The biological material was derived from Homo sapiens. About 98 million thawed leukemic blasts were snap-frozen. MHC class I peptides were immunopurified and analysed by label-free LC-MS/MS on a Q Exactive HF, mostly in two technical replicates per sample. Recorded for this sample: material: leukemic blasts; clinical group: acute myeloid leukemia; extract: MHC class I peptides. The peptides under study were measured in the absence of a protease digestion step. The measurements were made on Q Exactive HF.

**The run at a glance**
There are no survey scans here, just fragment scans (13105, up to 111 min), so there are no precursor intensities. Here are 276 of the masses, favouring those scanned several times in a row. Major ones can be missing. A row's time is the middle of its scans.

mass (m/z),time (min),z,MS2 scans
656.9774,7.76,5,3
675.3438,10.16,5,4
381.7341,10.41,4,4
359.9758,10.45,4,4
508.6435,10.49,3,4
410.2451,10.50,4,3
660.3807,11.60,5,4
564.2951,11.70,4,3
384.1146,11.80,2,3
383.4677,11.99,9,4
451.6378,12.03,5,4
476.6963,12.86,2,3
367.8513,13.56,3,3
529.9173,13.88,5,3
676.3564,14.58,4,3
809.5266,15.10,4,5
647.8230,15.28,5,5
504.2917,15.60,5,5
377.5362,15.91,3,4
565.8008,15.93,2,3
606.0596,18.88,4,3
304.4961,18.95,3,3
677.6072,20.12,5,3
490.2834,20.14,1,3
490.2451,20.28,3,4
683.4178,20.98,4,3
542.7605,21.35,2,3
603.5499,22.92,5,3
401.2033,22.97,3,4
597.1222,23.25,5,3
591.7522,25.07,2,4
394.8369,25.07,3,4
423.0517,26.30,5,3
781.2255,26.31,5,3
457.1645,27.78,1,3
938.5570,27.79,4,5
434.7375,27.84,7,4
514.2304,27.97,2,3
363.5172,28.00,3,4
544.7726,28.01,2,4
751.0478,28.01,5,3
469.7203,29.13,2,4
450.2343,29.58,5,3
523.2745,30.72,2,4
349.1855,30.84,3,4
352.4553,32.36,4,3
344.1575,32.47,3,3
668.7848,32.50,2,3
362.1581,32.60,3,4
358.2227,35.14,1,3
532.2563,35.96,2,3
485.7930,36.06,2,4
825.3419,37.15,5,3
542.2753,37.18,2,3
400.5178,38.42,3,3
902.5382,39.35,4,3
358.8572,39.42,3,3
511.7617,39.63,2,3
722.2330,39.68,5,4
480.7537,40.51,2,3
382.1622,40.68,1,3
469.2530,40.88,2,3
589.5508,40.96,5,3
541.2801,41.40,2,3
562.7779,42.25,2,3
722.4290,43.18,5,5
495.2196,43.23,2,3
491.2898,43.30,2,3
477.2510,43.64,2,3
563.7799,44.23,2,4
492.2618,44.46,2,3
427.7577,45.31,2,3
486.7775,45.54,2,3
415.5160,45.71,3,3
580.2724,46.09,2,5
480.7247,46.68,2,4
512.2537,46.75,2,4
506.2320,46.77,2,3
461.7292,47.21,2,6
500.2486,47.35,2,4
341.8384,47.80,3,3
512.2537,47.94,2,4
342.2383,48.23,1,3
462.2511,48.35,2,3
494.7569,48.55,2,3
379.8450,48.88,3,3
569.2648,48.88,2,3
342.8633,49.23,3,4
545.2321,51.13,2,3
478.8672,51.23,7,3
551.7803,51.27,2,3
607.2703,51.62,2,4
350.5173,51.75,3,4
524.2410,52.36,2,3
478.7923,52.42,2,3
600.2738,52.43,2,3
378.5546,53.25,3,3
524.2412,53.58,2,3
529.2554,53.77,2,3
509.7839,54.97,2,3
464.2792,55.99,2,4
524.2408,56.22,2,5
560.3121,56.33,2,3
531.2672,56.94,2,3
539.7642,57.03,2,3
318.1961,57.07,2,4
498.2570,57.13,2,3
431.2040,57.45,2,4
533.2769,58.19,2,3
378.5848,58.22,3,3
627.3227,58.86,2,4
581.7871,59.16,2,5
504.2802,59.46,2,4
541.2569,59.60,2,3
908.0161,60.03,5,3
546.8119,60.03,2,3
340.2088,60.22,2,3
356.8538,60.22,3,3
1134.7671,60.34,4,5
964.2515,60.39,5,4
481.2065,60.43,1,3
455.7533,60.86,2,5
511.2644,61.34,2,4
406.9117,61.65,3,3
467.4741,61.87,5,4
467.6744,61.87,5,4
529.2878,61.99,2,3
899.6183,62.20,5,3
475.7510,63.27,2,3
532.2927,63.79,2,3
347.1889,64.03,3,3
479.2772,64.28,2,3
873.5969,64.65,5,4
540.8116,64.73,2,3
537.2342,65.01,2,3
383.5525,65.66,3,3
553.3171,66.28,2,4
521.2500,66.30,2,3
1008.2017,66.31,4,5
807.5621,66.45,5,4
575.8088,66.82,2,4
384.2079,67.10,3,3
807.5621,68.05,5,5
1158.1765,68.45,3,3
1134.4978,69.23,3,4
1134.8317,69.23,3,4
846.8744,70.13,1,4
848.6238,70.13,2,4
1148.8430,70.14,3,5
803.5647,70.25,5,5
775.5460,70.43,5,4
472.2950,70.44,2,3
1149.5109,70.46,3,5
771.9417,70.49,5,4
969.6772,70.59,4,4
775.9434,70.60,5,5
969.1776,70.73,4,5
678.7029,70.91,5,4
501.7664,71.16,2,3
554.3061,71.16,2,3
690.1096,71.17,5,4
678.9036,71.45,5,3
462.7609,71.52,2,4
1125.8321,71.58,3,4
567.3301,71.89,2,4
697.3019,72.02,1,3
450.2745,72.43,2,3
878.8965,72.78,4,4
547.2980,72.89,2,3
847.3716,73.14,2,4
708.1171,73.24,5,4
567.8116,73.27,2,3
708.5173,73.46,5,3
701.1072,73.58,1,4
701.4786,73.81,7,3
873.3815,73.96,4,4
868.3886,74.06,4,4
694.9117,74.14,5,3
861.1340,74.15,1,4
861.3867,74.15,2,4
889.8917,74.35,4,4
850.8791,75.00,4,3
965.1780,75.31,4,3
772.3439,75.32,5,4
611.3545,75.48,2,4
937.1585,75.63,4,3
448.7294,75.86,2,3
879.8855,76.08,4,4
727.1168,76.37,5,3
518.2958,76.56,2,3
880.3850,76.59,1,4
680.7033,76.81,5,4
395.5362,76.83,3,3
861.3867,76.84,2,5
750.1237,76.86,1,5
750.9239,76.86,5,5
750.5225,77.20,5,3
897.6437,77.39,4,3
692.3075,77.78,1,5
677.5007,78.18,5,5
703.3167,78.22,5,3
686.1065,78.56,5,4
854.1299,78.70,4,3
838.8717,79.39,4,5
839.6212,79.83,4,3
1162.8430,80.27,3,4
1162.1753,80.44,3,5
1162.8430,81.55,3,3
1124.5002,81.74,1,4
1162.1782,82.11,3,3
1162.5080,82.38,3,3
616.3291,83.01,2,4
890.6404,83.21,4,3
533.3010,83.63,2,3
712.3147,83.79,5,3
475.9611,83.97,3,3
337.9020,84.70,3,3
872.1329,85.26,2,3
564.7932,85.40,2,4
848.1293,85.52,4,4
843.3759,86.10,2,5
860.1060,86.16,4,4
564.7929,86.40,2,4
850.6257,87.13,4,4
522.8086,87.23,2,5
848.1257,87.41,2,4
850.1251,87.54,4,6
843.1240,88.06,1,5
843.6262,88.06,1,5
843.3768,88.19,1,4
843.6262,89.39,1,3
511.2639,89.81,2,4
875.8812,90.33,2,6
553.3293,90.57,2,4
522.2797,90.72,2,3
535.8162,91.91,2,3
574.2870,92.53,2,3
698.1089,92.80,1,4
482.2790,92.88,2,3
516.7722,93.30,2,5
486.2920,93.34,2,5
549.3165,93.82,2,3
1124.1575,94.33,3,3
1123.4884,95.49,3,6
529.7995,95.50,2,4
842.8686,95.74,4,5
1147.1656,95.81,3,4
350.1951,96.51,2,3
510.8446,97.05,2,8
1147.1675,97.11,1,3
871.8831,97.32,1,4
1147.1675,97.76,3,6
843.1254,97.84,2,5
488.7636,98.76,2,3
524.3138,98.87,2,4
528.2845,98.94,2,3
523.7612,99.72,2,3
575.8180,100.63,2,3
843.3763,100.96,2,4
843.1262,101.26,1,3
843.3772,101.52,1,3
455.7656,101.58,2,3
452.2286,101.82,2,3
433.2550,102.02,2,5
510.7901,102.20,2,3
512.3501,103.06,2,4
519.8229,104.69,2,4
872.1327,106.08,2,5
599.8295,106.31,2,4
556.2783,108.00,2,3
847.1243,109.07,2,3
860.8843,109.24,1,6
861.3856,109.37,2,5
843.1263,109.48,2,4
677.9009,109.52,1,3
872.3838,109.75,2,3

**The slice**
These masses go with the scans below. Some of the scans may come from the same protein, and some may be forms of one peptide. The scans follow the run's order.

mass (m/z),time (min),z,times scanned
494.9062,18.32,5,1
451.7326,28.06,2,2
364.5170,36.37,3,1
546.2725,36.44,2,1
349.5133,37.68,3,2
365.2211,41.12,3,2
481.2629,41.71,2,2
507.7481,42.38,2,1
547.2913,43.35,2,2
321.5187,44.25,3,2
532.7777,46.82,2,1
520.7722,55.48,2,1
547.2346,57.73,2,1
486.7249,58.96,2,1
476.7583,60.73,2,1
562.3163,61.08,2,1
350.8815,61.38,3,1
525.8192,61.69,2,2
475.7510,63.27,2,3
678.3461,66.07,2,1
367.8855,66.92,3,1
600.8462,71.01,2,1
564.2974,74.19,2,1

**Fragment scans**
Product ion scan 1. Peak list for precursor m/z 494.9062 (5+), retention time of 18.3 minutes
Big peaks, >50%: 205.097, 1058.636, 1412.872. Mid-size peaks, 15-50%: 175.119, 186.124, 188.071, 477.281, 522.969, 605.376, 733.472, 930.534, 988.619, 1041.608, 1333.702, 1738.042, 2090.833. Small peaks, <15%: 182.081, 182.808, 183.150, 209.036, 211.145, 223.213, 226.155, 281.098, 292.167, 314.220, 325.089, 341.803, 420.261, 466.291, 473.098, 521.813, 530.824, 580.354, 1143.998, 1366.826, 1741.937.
Best hit: KGKKYKPLDLRPKKTRAMRR 90%
Source protein: Large ribosomal subunit protein uL29 (RPL35, P42766)
Explained peaks:
175.119 y1
183.150 PL-CO internal
186.124 b2
211.145 PL internal
226.155 KP internal
292.167 KY internal
314.220 b3
420.261 KKY internal
477.281 GKKY internal
605.376 b5
733.472 b6
1041.608 b9-NH3
1058.636 b9
1412.872 y11
1738.042 y14

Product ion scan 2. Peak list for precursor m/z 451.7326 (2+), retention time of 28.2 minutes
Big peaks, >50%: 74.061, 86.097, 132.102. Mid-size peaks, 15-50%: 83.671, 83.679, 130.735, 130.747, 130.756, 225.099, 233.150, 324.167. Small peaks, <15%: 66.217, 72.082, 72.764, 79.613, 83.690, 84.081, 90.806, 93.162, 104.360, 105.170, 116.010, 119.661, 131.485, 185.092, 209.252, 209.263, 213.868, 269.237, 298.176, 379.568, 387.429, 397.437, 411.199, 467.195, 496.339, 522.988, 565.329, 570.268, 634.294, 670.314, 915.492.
Best hit: SHVSGTTTL 99%
Source protein: Ubiquitin carboxyl-terminal hydrolase 22 (USP22, Q9UPT9)
Explained peaks:
72.082 Imm-V
74.061 Imm-T
86.097 Imm-L/I
132.102 y1
225.099 b2
233.150 y2
324.167 b3
411.199 b4
670.314 b7

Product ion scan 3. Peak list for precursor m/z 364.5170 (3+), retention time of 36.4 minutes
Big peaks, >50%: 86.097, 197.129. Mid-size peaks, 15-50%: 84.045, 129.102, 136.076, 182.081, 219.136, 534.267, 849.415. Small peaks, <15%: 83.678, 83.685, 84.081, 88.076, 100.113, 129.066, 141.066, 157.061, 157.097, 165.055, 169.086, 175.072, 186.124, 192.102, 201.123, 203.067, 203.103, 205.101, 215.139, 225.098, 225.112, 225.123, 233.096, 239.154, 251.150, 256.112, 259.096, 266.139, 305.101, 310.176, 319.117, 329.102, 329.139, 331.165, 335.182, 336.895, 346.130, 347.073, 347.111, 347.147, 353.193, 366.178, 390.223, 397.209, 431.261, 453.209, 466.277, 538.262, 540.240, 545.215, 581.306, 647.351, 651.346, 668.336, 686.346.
Best hit: ELSDLHSKY 99%
Source protein: Envoplakin (EVPL, Q92817)
Explained peaks:
84.045 Imm-E-H2O
84.081 Imm-K-NH3
86.097 Imm-L/I
136.076 Imm-Y
182.081 y1
215.139 a2
225.123 b2-H2O
310.176 y2
335.182 HSK-H2O internal
353.193 HSK internal
366.178 DLH internal
397.209 y3
453.209 SDLH internal
466.277 LHSK internal
534.267 y4
647.351 y5
849.415 y7

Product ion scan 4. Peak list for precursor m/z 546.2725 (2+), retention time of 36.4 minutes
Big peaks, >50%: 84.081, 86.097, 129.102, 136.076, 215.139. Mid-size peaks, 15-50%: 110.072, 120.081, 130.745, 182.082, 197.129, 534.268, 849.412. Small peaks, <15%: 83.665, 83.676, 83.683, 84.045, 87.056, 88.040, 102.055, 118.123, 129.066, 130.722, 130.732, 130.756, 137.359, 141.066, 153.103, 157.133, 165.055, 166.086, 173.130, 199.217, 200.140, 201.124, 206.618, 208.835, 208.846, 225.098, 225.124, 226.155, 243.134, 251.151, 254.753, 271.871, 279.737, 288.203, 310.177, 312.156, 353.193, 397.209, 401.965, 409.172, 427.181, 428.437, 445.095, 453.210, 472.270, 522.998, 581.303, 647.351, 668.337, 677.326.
The same neutral mass as scan 3, at another charge and at about the same time. The peaks in common include scan 3's y1, y2, y3, y4, y5 and y7.
Best hit: ELSDLHSKY 99%
Source protein: Envoplakin (EVPL, Q92817)
Explained peaks:
84.045 Imm-E-H2O
84.081 Imm-K-NH3
86.097 Imm-L/I
88.040 Imm-D
102.055 a1
110.072 Imm-H
136.076 Imm-Y
173.130 LS-CO internal
182.082 y1
201.124 LS internal
215.139 a2
225.098 HS internal
225.124 b2-H2O
243.134 b2
251.151 LH internal
310.177 y2
312.156 b3-H2O
353.193 HSK internal
397.209 y3
427.181 b4-H2O
453.210 SDLH internal
534.268 y4
647.351 y5
677.326 b6-H2O
849.412 y7

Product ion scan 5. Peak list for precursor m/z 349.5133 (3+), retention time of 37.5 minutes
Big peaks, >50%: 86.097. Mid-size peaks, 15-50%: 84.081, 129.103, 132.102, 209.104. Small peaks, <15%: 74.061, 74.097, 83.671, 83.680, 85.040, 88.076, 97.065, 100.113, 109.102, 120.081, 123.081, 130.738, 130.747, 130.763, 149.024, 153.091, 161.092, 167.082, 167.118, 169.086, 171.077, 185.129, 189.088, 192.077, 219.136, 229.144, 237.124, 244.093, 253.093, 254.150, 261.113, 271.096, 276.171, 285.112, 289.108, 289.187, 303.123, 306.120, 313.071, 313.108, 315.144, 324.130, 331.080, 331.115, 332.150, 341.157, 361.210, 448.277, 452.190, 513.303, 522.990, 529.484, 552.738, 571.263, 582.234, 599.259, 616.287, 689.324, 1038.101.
Best hit: AHDQFKSTL 99%
Source protein: Alpha-actinin-4 (ACTN4, O43707)
Explained peaks:
74.061 Imm-T
84.081 Imm-K-NH3
86.097 Imm-L/I
120.081 Imm-F
132.102 y1
161.092 ST-CO internal
171.077 ST-H2O internal
189.088 ST internal
209.104 b2
244.093 DQ internal
253.093 HD internal
276.171 FK internal
306.120 b3-H2O
324.130 b3
448.277 y4
452.190 b4
571.263 a5
582.234 b5-NH3
599.259 b5

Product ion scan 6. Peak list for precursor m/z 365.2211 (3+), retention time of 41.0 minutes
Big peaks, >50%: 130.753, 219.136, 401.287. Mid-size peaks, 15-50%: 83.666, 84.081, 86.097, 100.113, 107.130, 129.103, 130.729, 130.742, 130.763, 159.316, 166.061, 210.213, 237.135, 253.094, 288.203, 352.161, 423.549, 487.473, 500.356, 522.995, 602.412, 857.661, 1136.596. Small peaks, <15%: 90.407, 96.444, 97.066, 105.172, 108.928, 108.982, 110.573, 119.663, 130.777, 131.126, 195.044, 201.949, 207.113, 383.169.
Best hit: VHDNKVLRI 99%
Source protein: Nucleolar protein 11 (NOL11, Q9H8H0)
Explained peaks:
84.081 Imm-K-NH3
86.097 Imm-L/I
237.135 b2
288.203 y2
352.161 b3
401.287 y3
500.356 y4

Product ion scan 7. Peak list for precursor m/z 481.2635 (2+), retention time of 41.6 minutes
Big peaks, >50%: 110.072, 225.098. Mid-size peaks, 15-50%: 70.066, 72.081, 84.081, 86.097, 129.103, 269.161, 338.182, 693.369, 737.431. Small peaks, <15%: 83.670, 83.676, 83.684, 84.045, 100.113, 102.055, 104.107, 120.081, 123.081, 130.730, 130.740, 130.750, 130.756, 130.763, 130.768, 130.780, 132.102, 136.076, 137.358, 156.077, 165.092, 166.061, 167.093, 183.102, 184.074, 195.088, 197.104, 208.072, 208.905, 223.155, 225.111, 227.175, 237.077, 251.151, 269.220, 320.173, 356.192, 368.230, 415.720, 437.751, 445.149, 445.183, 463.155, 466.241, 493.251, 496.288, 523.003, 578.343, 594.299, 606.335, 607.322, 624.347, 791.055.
Best hit: SHIQGAVHI 99%
Source protein: Dual specificity protein phosphatase 10 (DUSP10, Q9Y6W6)
Explained peaks:
72.081 Imm-V
84.045 Imm-Q-NH3
86.097 Imm-L/I
110.072 Imm-H
132.102 y1
197.104 a2
225.098 b2
225.111 b4-NH3²⁺
251.151 y2-H2O
269.161 y2
320.173 b3-H2O
338.182 b3
356.192 QGAV internal
368.230 y3
415.720 b8²⁺
437.751 y8²⁺
466.241 b4
496.288 y5
594.299 b6
607.322 y6-NH3
624.347 y6
693.369 b7
737.431 y7

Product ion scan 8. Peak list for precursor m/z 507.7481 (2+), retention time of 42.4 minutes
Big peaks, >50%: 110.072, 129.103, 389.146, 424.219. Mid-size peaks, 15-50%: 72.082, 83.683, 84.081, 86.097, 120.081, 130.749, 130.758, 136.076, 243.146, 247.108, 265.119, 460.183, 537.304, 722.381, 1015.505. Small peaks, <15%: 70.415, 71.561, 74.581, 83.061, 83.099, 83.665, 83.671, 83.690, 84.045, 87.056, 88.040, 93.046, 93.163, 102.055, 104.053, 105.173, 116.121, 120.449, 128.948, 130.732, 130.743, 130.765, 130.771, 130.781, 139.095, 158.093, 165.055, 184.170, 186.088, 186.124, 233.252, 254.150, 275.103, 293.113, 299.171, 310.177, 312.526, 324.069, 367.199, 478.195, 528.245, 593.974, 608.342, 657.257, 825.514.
Best hit: EYNAIGGKY 99%
Source protein: Farnesyl pyrophosphate synthase (FDPS, P14324)
Explained peaks:
84.045 Imm-E-H2O
84.081 Imm-K-NH3
86.097 Imm-L/I
87.056 Imm-N
102.055 a1
136.076 Imm-Y
243.146 GGK internal
265.119 a2
275.103 b2-H2O
293.113 b2
299.171 NAI internal
310.177 y2
367.199 y3
389.146 b3-H2O
424.219 y4
460.183 b4-H2O
478.195 b4
537.304 y5
608.342 y6
722.381 y7

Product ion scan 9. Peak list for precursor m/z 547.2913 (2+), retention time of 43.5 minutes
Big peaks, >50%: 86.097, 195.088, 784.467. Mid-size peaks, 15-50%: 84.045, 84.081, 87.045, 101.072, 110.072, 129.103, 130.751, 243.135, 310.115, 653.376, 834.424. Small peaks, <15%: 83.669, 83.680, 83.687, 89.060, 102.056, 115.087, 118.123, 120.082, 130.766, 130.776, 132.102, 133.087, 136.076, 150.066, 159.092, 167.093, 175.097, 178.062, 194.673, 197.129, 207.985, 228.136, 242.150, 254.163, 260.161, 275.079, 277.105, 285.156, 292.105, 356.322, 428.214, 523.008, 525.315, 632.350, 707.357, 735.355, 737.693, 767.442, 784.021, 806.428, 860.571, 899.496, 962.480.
Best hit: GHDPRTAVQL 99%
Source protein: 1-phosphatidylinositol 3-phosphate 5-kinase (PIKFYVE, Q9Y2I7)
Explained peaks:
84.045 Imm-Q-NH3
86.097 Imm-L/I
101.072 Imm-Q
110.072 Imm-H
132.102 y1
167.093 a2
195.088 b2
228.136 VQ internal
242.150 y2-H2O
243.135 y2-NH3
254.163 PR internal
260.161 y2
292.105 b3-H2O
310.115 b3
525.315 PRTAV internal
653.376 PRTAVQ internal
707.357 a7
735.355 b7
767.442 y7-NH3
784.467 y7
806.428 a8
834.424 b8
899.496 y8
962.480 b9

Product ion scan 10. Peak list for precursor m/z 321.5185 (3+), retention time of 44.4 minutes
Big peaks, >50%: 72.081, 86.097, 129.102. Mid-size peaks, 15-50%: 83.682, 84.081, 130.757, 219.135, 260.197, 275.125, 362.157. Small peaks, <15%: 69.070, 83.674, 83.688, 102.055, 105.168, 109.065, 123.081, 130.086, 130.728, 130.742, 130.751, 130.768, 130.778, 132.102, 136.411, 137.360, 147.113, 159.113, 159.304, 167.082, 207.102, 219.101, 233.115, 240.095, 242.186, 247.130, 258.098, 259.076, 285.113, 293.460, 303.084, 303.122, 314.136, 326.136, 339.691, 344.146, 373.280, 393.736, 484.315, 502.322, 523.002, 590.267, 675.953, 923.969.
Best hit: HHSVEIKI 99%
Source protein: Scaffold attachment factor B2 (SAFB2, Q14151)
Explained peaks:
72.081 Imm-V
84.081 Imm-K-NH3
86.097 Imm-L/I
102.055 Imm-E
132.102 y1
242.186 y2-H2O
247.130 a2
260.197 y2
275.125 b2
344.146 b3-H2O
362.157 b3
373.280 y3
484.315 y4-H2O
502.322 y4
590.267 b5

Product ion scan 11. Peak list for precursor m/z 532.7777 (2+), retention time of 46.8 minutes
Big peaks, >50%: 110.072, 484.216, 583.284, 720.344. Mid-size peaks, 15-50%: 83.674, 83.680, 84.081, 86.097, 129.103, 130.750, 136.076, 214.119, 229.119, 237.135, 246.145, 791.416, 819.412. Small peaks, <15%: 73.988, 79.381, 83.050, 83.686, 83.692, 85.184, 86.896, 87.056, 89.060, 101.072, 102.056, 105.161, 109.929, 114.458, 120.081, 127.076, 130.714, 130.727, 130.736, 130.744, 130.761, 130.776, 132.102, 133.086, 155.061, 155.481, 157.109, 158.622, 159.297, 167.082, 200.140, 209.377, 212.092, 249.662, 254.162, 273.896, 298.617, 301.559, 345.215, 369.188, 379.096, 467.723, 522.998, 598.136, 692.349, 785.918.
Best hit: RPDDVHVNI 99%
Source protein: E3 SUMO-protein ligase RanBP2 (RANBP2, P49792) (or a close relative)
Explained peaks:
86.097 Imm-L/I
87.056 Imm-N
110.072 Imm-H
132.102 y1
214.119 VN internal
229.119 y2-NH3
237.135 b2-NH3
246.145 y2
254.162 b2
345.215 y3
369.188 b3
484.216 b4
583.284 b5
692.349 a6
720.344 b6
791.416 a7
819.412 b7

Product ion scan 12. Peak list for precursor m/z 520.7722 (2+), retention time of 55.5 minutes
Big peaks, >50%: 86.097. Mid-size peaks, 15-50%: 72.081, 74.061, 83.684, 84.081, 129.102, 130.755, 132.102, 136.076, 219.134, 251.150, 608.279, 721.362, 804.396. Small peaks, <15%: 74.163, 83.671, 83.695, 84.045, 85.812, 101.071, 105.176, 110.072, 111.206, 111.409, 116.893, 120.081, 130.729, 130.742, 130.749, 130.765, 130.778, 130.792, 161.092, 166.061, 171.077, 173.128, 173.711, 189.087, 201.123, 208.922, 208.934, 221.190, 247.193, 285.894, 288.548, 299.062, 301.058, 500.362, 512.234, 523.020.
Best hit: IHDNQLTSL 90%
Source protein: Leucine-rich repeat-containing protein 40 (LRRC40, Q9H9A6)
Explained peaks:
74.061 Imm-T
84.045 Imm-Q-NH3
86.097 Imm-L/I
101.071 Imm-Q
110.072 Imm-H
132.102 y1
161.092 TS-CO internal
171.077 TS-H2O internal
189.087 TS internal
201.123 y2-H2O
219.134 y2
251.150 b2
608.279 b5
721.362 b6
804.396 b7-H2O

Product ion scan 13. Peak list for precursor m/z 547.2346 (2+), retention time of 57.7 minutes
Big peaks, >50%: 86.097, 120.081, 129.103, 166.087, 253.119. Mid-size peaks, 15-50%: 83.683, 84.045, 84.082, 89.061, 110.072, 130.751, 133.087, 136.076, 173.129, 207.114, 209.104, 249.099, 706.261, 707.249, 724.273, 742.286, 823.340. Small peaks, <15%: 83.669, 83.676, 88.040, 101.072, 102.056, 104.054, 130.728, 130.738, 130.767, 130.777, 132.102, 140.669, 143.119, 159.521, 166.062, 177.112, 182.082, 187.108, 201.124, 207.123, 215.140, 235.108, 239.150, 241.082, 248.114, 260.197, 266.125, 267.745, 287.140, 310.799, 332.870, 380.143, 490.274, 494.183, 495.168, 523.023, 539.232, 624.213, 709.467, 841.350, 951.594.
Best hit: QHMDETVSF 90%
Source protein: Probable ATP-dependent RNA helicase DDX10 (DDX10, Q13206)
Explained peaks:
84.045 Imm-E-H2O
88.040 Imm-D
101.072 a1
102.056 Imm-E
104.054 Imm-M
110.072 Imm-H
120.081 Imm-F
166.087 y1
173.129 TV-CO internal
187.108 VS internal
201.124 TV internal
235.108 y2-H2O
248.114 b2-H2O
249.099 b2-NH3
253.119 y2
266.125 b2
380.143 b3-NH3
494.183 b4-H2O
495.168 b4-NH3
624.213 b5-NH3
724.273 b6-H2O
742.286 b6
823.340 b7-H2O
841.350 b7

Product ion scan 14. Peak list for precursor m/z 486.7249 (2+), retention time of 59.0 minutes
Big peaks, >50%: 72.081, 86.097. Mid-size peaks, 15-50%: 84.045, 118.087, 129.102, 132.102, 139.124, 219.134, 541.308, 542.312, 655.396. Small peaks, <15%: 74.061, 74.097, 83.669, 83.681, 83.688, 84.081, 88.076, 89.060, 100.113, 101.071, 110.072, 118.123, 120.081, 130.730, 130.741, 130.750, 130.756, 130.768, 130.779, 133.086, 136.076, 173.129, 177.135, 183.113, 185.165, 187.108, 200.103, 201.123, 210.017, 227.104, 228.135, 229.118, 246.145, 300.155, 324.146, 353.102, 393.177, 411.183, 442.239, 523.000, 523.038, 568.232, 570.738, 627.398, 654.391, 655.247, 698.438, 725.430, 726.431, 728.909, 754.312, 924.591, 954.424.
Best hit: WHSEDVSL 98%
Source protein: Beta-1,3-galactosyltransferase 6 (B3GALT6, Q96L58)
Explained peaks:
72.081 Imm-V
84.045 Imm-E-H2O
86.097 Imm-L/I
110.072 Imm-H
132.102 y1
201.123 y2-H2O
219.134 y2
324.146 b2
655.247 b5
754.312 b6

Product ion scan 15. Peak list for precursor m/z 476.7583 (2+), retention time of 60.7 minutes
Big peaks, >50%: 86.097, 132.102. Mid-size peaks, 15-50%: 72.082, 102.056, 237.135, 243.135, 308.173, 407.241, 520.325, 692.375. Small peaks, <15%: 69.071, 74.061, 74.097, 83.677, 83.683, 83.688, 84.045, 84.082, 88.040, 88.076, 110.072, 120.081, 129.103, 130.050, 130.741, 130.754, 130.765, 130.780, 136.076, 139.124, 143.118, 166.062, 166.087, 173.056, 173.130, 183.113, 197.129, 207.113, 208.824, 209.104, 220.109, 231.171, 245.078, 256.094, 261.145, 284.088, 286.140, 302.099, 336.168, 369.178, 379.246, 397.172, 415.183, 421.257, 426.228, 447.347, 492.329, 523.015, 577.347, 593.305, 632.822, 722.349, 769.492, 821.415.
Best hit: VHAVIGDEL 99%
Source protein: CLIP-associating protein 2 (CLASP2, O75122)
Explained peaks:
72.082 Imm-V
84.045 Imm-E-H2O
86.097 Imm-L/I
88.040 Imm-D
102.056 Imm-E
110.072 Imm-H
132.102 y1
173.056 GD internal
209.104 HA internal
237.135 b2
243.135 y2-H2O
245.078 DE internal
261.145 y2
284.088 GDE-H2O internal
286.140 IGD internal
302.099 GDE internal
308.173 b3
379.246 a4
407.241 b4
415.183 y4-H2O
421.257 HAVI internal
492.329 a5
520.325 b5
577.347 b6
692.375 b7
821.415 b8

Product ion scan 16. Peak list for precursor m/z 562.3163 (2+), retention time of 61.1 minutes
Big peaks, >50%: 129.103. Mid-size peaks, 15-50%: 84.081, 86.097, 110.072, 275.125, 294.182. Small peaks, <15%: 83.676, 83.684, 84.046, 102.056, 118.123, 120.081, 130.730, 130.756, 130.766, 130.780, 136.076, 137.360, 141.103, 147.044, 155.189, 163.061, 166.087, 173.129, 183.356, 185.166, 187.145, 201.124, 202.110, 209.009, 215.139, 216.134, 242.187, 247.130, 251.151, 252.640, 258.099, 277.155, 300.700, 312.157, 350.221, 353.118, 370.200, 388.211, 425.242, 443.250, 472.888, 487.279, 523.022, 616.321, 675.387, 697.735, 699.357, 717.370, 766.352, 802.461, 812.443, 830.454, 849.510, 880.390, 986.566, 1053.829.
Best hit: HHLVETLKF 99%
Source protein: Glutathione hydrolase 5 proenzyme (GGT5, P36269)
Explained peaks:
84.046 Imm-E-H2O
84.081 Imm-K-NH3
86.097 Imm-L/I
102.056 Imm-E
110.072 Imm-H
120.081 Imm-F
166.087 y1
187.145 TL-CO internal
215.139 TL internal
242.187 LK internal
247.130 a2
251.151 HL internal
275.125 b2
277.155 y2-NH3
294.182 y2
350.221 HLV internal
370.200 b3-H2O
388.211 b3
443.250 LVET internal
487.279 b4
616.321 b5
699.357 b6-H2O
717.370 b6
802.461 a7
812.443 b7-H2O
830.454 b7
849.510 y7
986.566 y8

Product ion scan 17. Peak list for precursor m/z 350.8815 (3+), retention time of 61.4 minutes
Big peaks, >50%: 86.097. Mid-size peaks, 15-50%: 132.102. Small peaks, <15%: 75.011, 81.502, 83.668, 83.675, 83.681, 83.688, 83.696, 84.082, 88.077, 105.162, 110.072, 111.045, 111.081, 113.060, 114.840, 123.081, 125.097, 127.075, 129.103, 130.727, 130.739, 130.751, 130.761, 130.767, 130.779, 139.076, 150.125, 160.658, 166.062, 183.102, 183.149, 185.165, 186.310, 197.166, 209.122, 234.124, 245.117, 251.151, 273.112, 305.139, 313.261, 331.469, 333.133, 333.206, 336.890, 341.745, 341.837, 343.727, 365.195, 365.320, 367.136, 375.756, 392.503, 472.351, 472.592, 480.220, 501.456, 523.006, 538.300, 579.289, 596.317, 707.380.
Best hit: IHNDVKVLL 99%
Source protein: Conserved oligomeric Golgi complex subunit 6 (COG6, Q9Y2V7)
Explained peaks:
84.082 Imm-K-NH3
86.097 Imm-L/I
110.072 Imm-H
132.102 y1
183.102 b3²⁺
251.151 b2
343.727 y6²⁺
365.195 b3
367.136 HND internal
472.351 y4
480.220 b4
579.289 b5
707.380 b6

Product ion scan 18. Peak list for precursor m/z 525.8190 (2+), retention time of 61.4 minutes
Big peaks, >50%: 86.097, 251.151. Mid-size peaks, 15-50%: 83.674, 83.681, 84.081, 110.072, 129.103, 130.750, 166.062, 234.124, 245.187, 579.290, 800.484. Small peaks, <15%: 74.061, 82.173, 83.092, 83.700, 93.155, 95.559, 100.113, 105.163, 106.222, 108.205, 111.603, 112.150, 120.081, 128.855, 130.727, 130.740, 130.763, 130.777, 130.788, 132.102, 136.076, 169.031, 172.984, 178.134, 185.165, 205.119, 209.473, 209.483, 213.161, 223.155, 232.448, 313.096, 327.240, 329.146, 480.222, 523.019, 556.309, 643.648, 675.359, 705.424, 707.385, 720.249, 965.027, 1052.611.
The same neutral mass as scan 17, in a different charge state and at about the same time. The peaks in common include that scan's b2, b4, b5, b6 and y1.
Best hit: IHNDVKVLL 99%
Source protein: Conserved oligomeric Golgi complex subunit 6 (COG6, Q9Y2V7)
Explained peaks:
84.081 Imm-K-NH3
86.097 Imm-L/I
110.072 Imm-H
132.102 y1
223.155 a2
245.187 y2
251.151 b2
327.240 VKV internal
329.146 NDV internal
480.222 b4
579.290 b5
707.385 b6
800.484 y7

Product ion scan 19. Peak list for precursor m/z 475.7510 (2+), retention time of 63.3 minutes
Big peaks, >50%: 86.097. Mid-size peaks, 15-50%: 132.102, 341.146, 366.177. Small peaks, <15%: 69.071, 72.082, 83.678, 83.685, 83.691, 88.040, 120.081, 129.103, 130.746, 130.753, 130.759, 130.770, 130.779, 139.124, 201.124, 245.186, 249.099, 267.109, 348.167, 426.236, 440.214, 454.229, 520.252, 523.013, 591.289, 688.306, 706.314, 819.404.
Best hit: EHVPGADIL 99%
Source protein: ETS-related transcription factor Elf-1 (ELF1, P32519)
Explained peaks:
72.082 Imm-V
86.097 Imm-L/I
88.040 Imm-D
132.102 y1
245.186 y2
249.099 b2-H2O
267.109 b2
341.146 PGAD internal
348.167 b3-H2O
366.177 b3
454.229 PGADI internal
520.252 b5
591.289 b6
688.306 b7-H2O
706.314 b7
819.404 b8

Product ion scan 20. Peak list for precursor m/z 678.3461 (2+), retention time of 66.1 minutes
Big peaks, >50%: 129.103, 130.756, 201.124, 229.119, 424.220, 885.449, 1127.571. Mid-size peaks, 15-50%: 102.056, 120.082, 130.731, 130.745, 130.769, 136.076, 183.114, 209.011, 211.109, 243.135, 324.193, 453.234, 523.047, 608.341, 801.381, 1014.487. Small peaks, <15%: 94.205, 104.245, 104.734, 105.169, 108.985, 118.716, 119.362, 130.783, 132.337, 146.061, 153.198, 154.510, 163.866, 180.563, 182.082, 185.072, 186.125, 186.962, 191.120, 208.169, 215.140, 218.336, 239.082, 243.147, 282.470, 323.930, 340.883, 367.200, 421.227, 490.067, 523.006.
Compared with scan 8, the neutral mass is about 341.20 Da heavier. Shared peaks include that scan's y3, y4 and y6.
Best hit: EVLEYNAIGGKY 99%
Source protein: Farnesyl pyrophosphate synthase (FDPS, P14324)
Explained peaks:
102.056 a1
136.076 Imm-Y
182.082 y1
186.125 GK internal
201.124 a2
211.109 b2-H2O
215.140 LE-CO internal
229.119 b2
243.135 LE internal
243.147 GGK internal
324.193 b3-H2O
367.200 y3
424.220 y4
453.234 b4-H2O
608.341 y6
801.381 b7-H2O
885.449 y8
1014.487 y9
1127.571 y10

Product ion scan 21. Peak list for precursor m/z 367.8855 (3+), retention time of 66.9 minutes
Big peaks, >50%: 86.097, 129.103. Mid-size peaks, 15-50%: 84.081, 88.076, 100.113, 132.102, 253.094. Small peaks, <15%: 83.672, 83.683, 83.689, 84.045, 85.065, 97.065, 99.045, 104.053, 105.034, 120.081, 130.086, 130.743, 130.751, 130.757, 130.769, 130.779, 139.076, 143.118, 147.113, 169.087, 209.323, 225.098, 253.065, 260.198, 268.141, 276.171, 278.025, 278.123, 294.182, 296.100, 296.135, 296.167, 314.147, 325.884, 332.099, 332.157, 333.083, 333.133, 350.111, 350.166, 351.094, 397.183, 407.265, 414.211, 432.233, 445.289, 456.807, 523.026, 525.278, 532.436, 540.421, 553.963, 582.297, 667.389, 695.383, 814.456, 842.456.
Best hit: (pyro)-QREKGIFKL 99%
Source protein: ETS-related transcription factor Elf-1 (ELF1, P32519) (or a close relative)
Explained peaks:
84.045 a1
84.081 Imm-K-NH3
86.097 Imm-L/I
120.081 Imm-F
132.102 y1
260.198 y2
268.141 b2
397.183 b3
407.265 y3
525.278 b4
582.297 b5
667.389 a6
695.383 b6
814.456 a7
842.456 b7

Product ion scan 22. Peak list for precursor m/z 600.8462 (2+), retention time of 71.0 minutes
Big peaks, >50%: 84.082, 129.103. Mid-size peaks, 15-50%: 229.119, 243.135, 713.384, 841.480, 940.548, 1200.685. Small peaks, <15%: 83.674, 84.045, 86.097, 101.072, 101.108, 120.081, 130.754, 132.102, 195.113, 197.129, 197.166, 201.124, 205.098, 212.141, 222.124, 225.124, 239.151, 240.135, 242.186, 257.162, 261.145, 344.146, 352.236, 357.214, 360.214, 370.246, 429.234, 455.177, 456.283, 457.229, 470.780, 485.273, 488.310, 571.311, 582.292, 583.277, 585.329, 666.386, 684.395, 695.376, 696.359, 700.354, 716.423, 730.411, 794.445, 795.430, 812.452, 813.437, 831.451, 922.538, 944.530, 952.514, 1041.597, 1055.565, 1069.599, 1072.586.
Best hit: KQLDDLKVEL 99%
Source protein: Large ribosomal subunit protein uL29 (RPL35, P42766)
Explained peaks:
84.045 Imm-E-H2O
84.082 Imm-K-NH3
86.097 Imm-L/I
101.072 Imm-Q
101.108 a1
132.102 y1
201.124 LD-CO internal
229.119 LD internal
239.151 b2-H2O
240.135 b2-NH3
242.186 LK internal
243.135 y2-H2O
257.162 b2
261.145 y2
344.146 LDD internal
352.236 b3-H2O
357.214 DLK internal
360.214 y3
370.246 b3
456.283 DLKV internal
457.229 LDDL internal
470.780 b8²⁺
485.273 b4
488.310 y4
582.292 b5-H2O
583.277 b5-NH3
695.376 b6-H2O
696.359 b6-NH3
713.384 b6
716.423 y6
813.437 y7-H2O
831.451 y7
841.480 b7
922.538 b8-H2O
940.548 b8
944.530 y8
1041.597 a9
1055.565 y9-NH3
1069.599 b9
1072.586 y9
1200.685 prec

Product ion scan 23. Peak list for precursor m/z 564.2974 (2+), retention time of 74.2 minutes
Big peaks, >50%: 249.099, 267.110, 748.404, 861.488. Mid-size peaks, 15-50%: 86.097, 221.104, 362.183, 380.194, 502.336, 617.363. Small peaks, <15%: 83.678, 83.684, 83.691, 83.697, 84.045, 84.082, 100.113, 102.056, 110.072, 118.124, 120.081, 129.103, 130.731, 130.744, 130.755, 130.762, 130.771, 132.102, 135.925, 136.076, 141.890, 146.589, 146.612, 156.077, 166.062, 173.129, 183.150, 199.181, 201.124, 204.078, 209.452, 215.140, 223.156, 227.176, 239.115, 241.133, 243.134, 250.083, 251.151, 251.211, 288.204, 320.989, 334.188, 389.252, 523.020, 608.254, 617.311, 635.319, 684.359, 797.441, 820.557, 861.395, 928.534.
Best hit: EHIMDLTRL 99%
Source protein: Cytoplasmic dynein 1 heavy chain 1 (DYNC1H1, Q14204)
Explained peaks:
84.045 Imm-E-H2O
86.097 Imm-L/I
102.056 a1
110.072 Imm-H
132.102 y1
215.140 LT internal
223.156 HI-CO internal
239.115 a2
249.099 b2-H2O
251.151 HI internal
267.110 b2
288.204 y2
362.183 b3-H2O
380.194 b3
389.252 y3
502.336 y4
608.254 b5-H2O
617.363 y5
748.404 y6
861.488 y7

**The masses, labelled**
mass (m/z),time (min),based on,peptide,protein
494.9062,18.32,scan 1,KGKKYKPLDLRPKKTRAMRR,RPL35
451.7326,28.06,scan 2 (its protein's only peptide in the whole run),SHVSGTTTL,USP22 (rests on one peptide)
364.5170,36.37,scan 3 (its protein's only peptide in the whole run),ELSDLHSKY,EVPL (rests on one peptide)
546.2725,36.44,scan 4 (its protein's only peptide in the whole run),ELSDLHSKY,EVPL (rests on one peptide)
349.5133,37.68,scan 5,AHDQFKSTL,ACTN4
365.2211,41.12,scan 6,VHDNKVLRI,NOL11
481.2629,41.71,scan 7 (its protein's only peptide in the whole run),SHIQGAVHI,DUSP10 (rests on one peptide)
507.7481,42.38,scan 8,EYNAIGGKY,FDPS
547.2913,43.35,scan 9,GHDPRTAVQL,PIKFYVE
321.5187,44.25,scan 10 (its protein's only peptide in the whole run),HHSVEIKI,SAFB2 (rests on one peptide)
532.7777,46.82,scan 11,RPDDVHVNI,RANBP2 (or a close relative)
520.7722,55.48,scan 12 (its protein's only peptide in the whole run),IHDNQLTSL,LRRC40 (rests on one peptide)
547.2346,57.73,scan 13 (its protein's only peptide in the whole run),QHMDETVSF,DDX10 (rests on one peptide)
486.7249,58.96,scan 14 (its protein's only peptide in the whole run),WHSEDVSL,B3GALT6 (rests on one peptide)
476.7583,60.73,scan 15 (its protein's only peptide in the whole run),VHAVIGDEL,CLASP2 (rests on one peptide)
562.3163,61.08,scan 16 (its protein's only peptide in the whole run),HHLVETLKF,GGT5 (rests on one peptide)
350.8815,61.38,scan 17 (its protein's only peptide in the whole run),IHNDVKVLL,COG6 (rests on one peptide)
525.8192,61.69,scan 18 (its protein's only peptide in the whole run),IHNDVKVLL,COG6 (rests on one peptide)
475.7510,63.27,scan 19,EHVPGADIL,ELF1
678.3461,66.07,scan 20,EVLEYNAIGGKY,FDPS
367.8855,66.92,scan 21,(pyro)-QREKGIFKL,ELF1 (or a close relative)
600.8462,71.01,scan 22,KQLDDLKVEL,RPL35
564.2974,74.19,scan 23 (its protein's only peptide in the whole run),EHIMDLTRL,DYNC1H1 (rests on one peptide)

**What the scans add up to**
- Scans 1 and 22: 2 peptides of Large ribosomal subunit protein uL29 (RPL35, P42766). These scans cover residues 19-28 and 74-93 of its 123 residues.
- Scans 8 and 20: 2 peptides of Farnesyl pyrophosphate synthase (FDPS, P14324). These scans cover residues 113-124 of its 419 residues.
- Scans 19 and 21: 2 peptides of ETS-related transcription factor Elf-1 (ELF1, P32519). These scans cover residues 37-45 and 232-240 of its 619 residues. 1 of the peptides could also come from a close relative.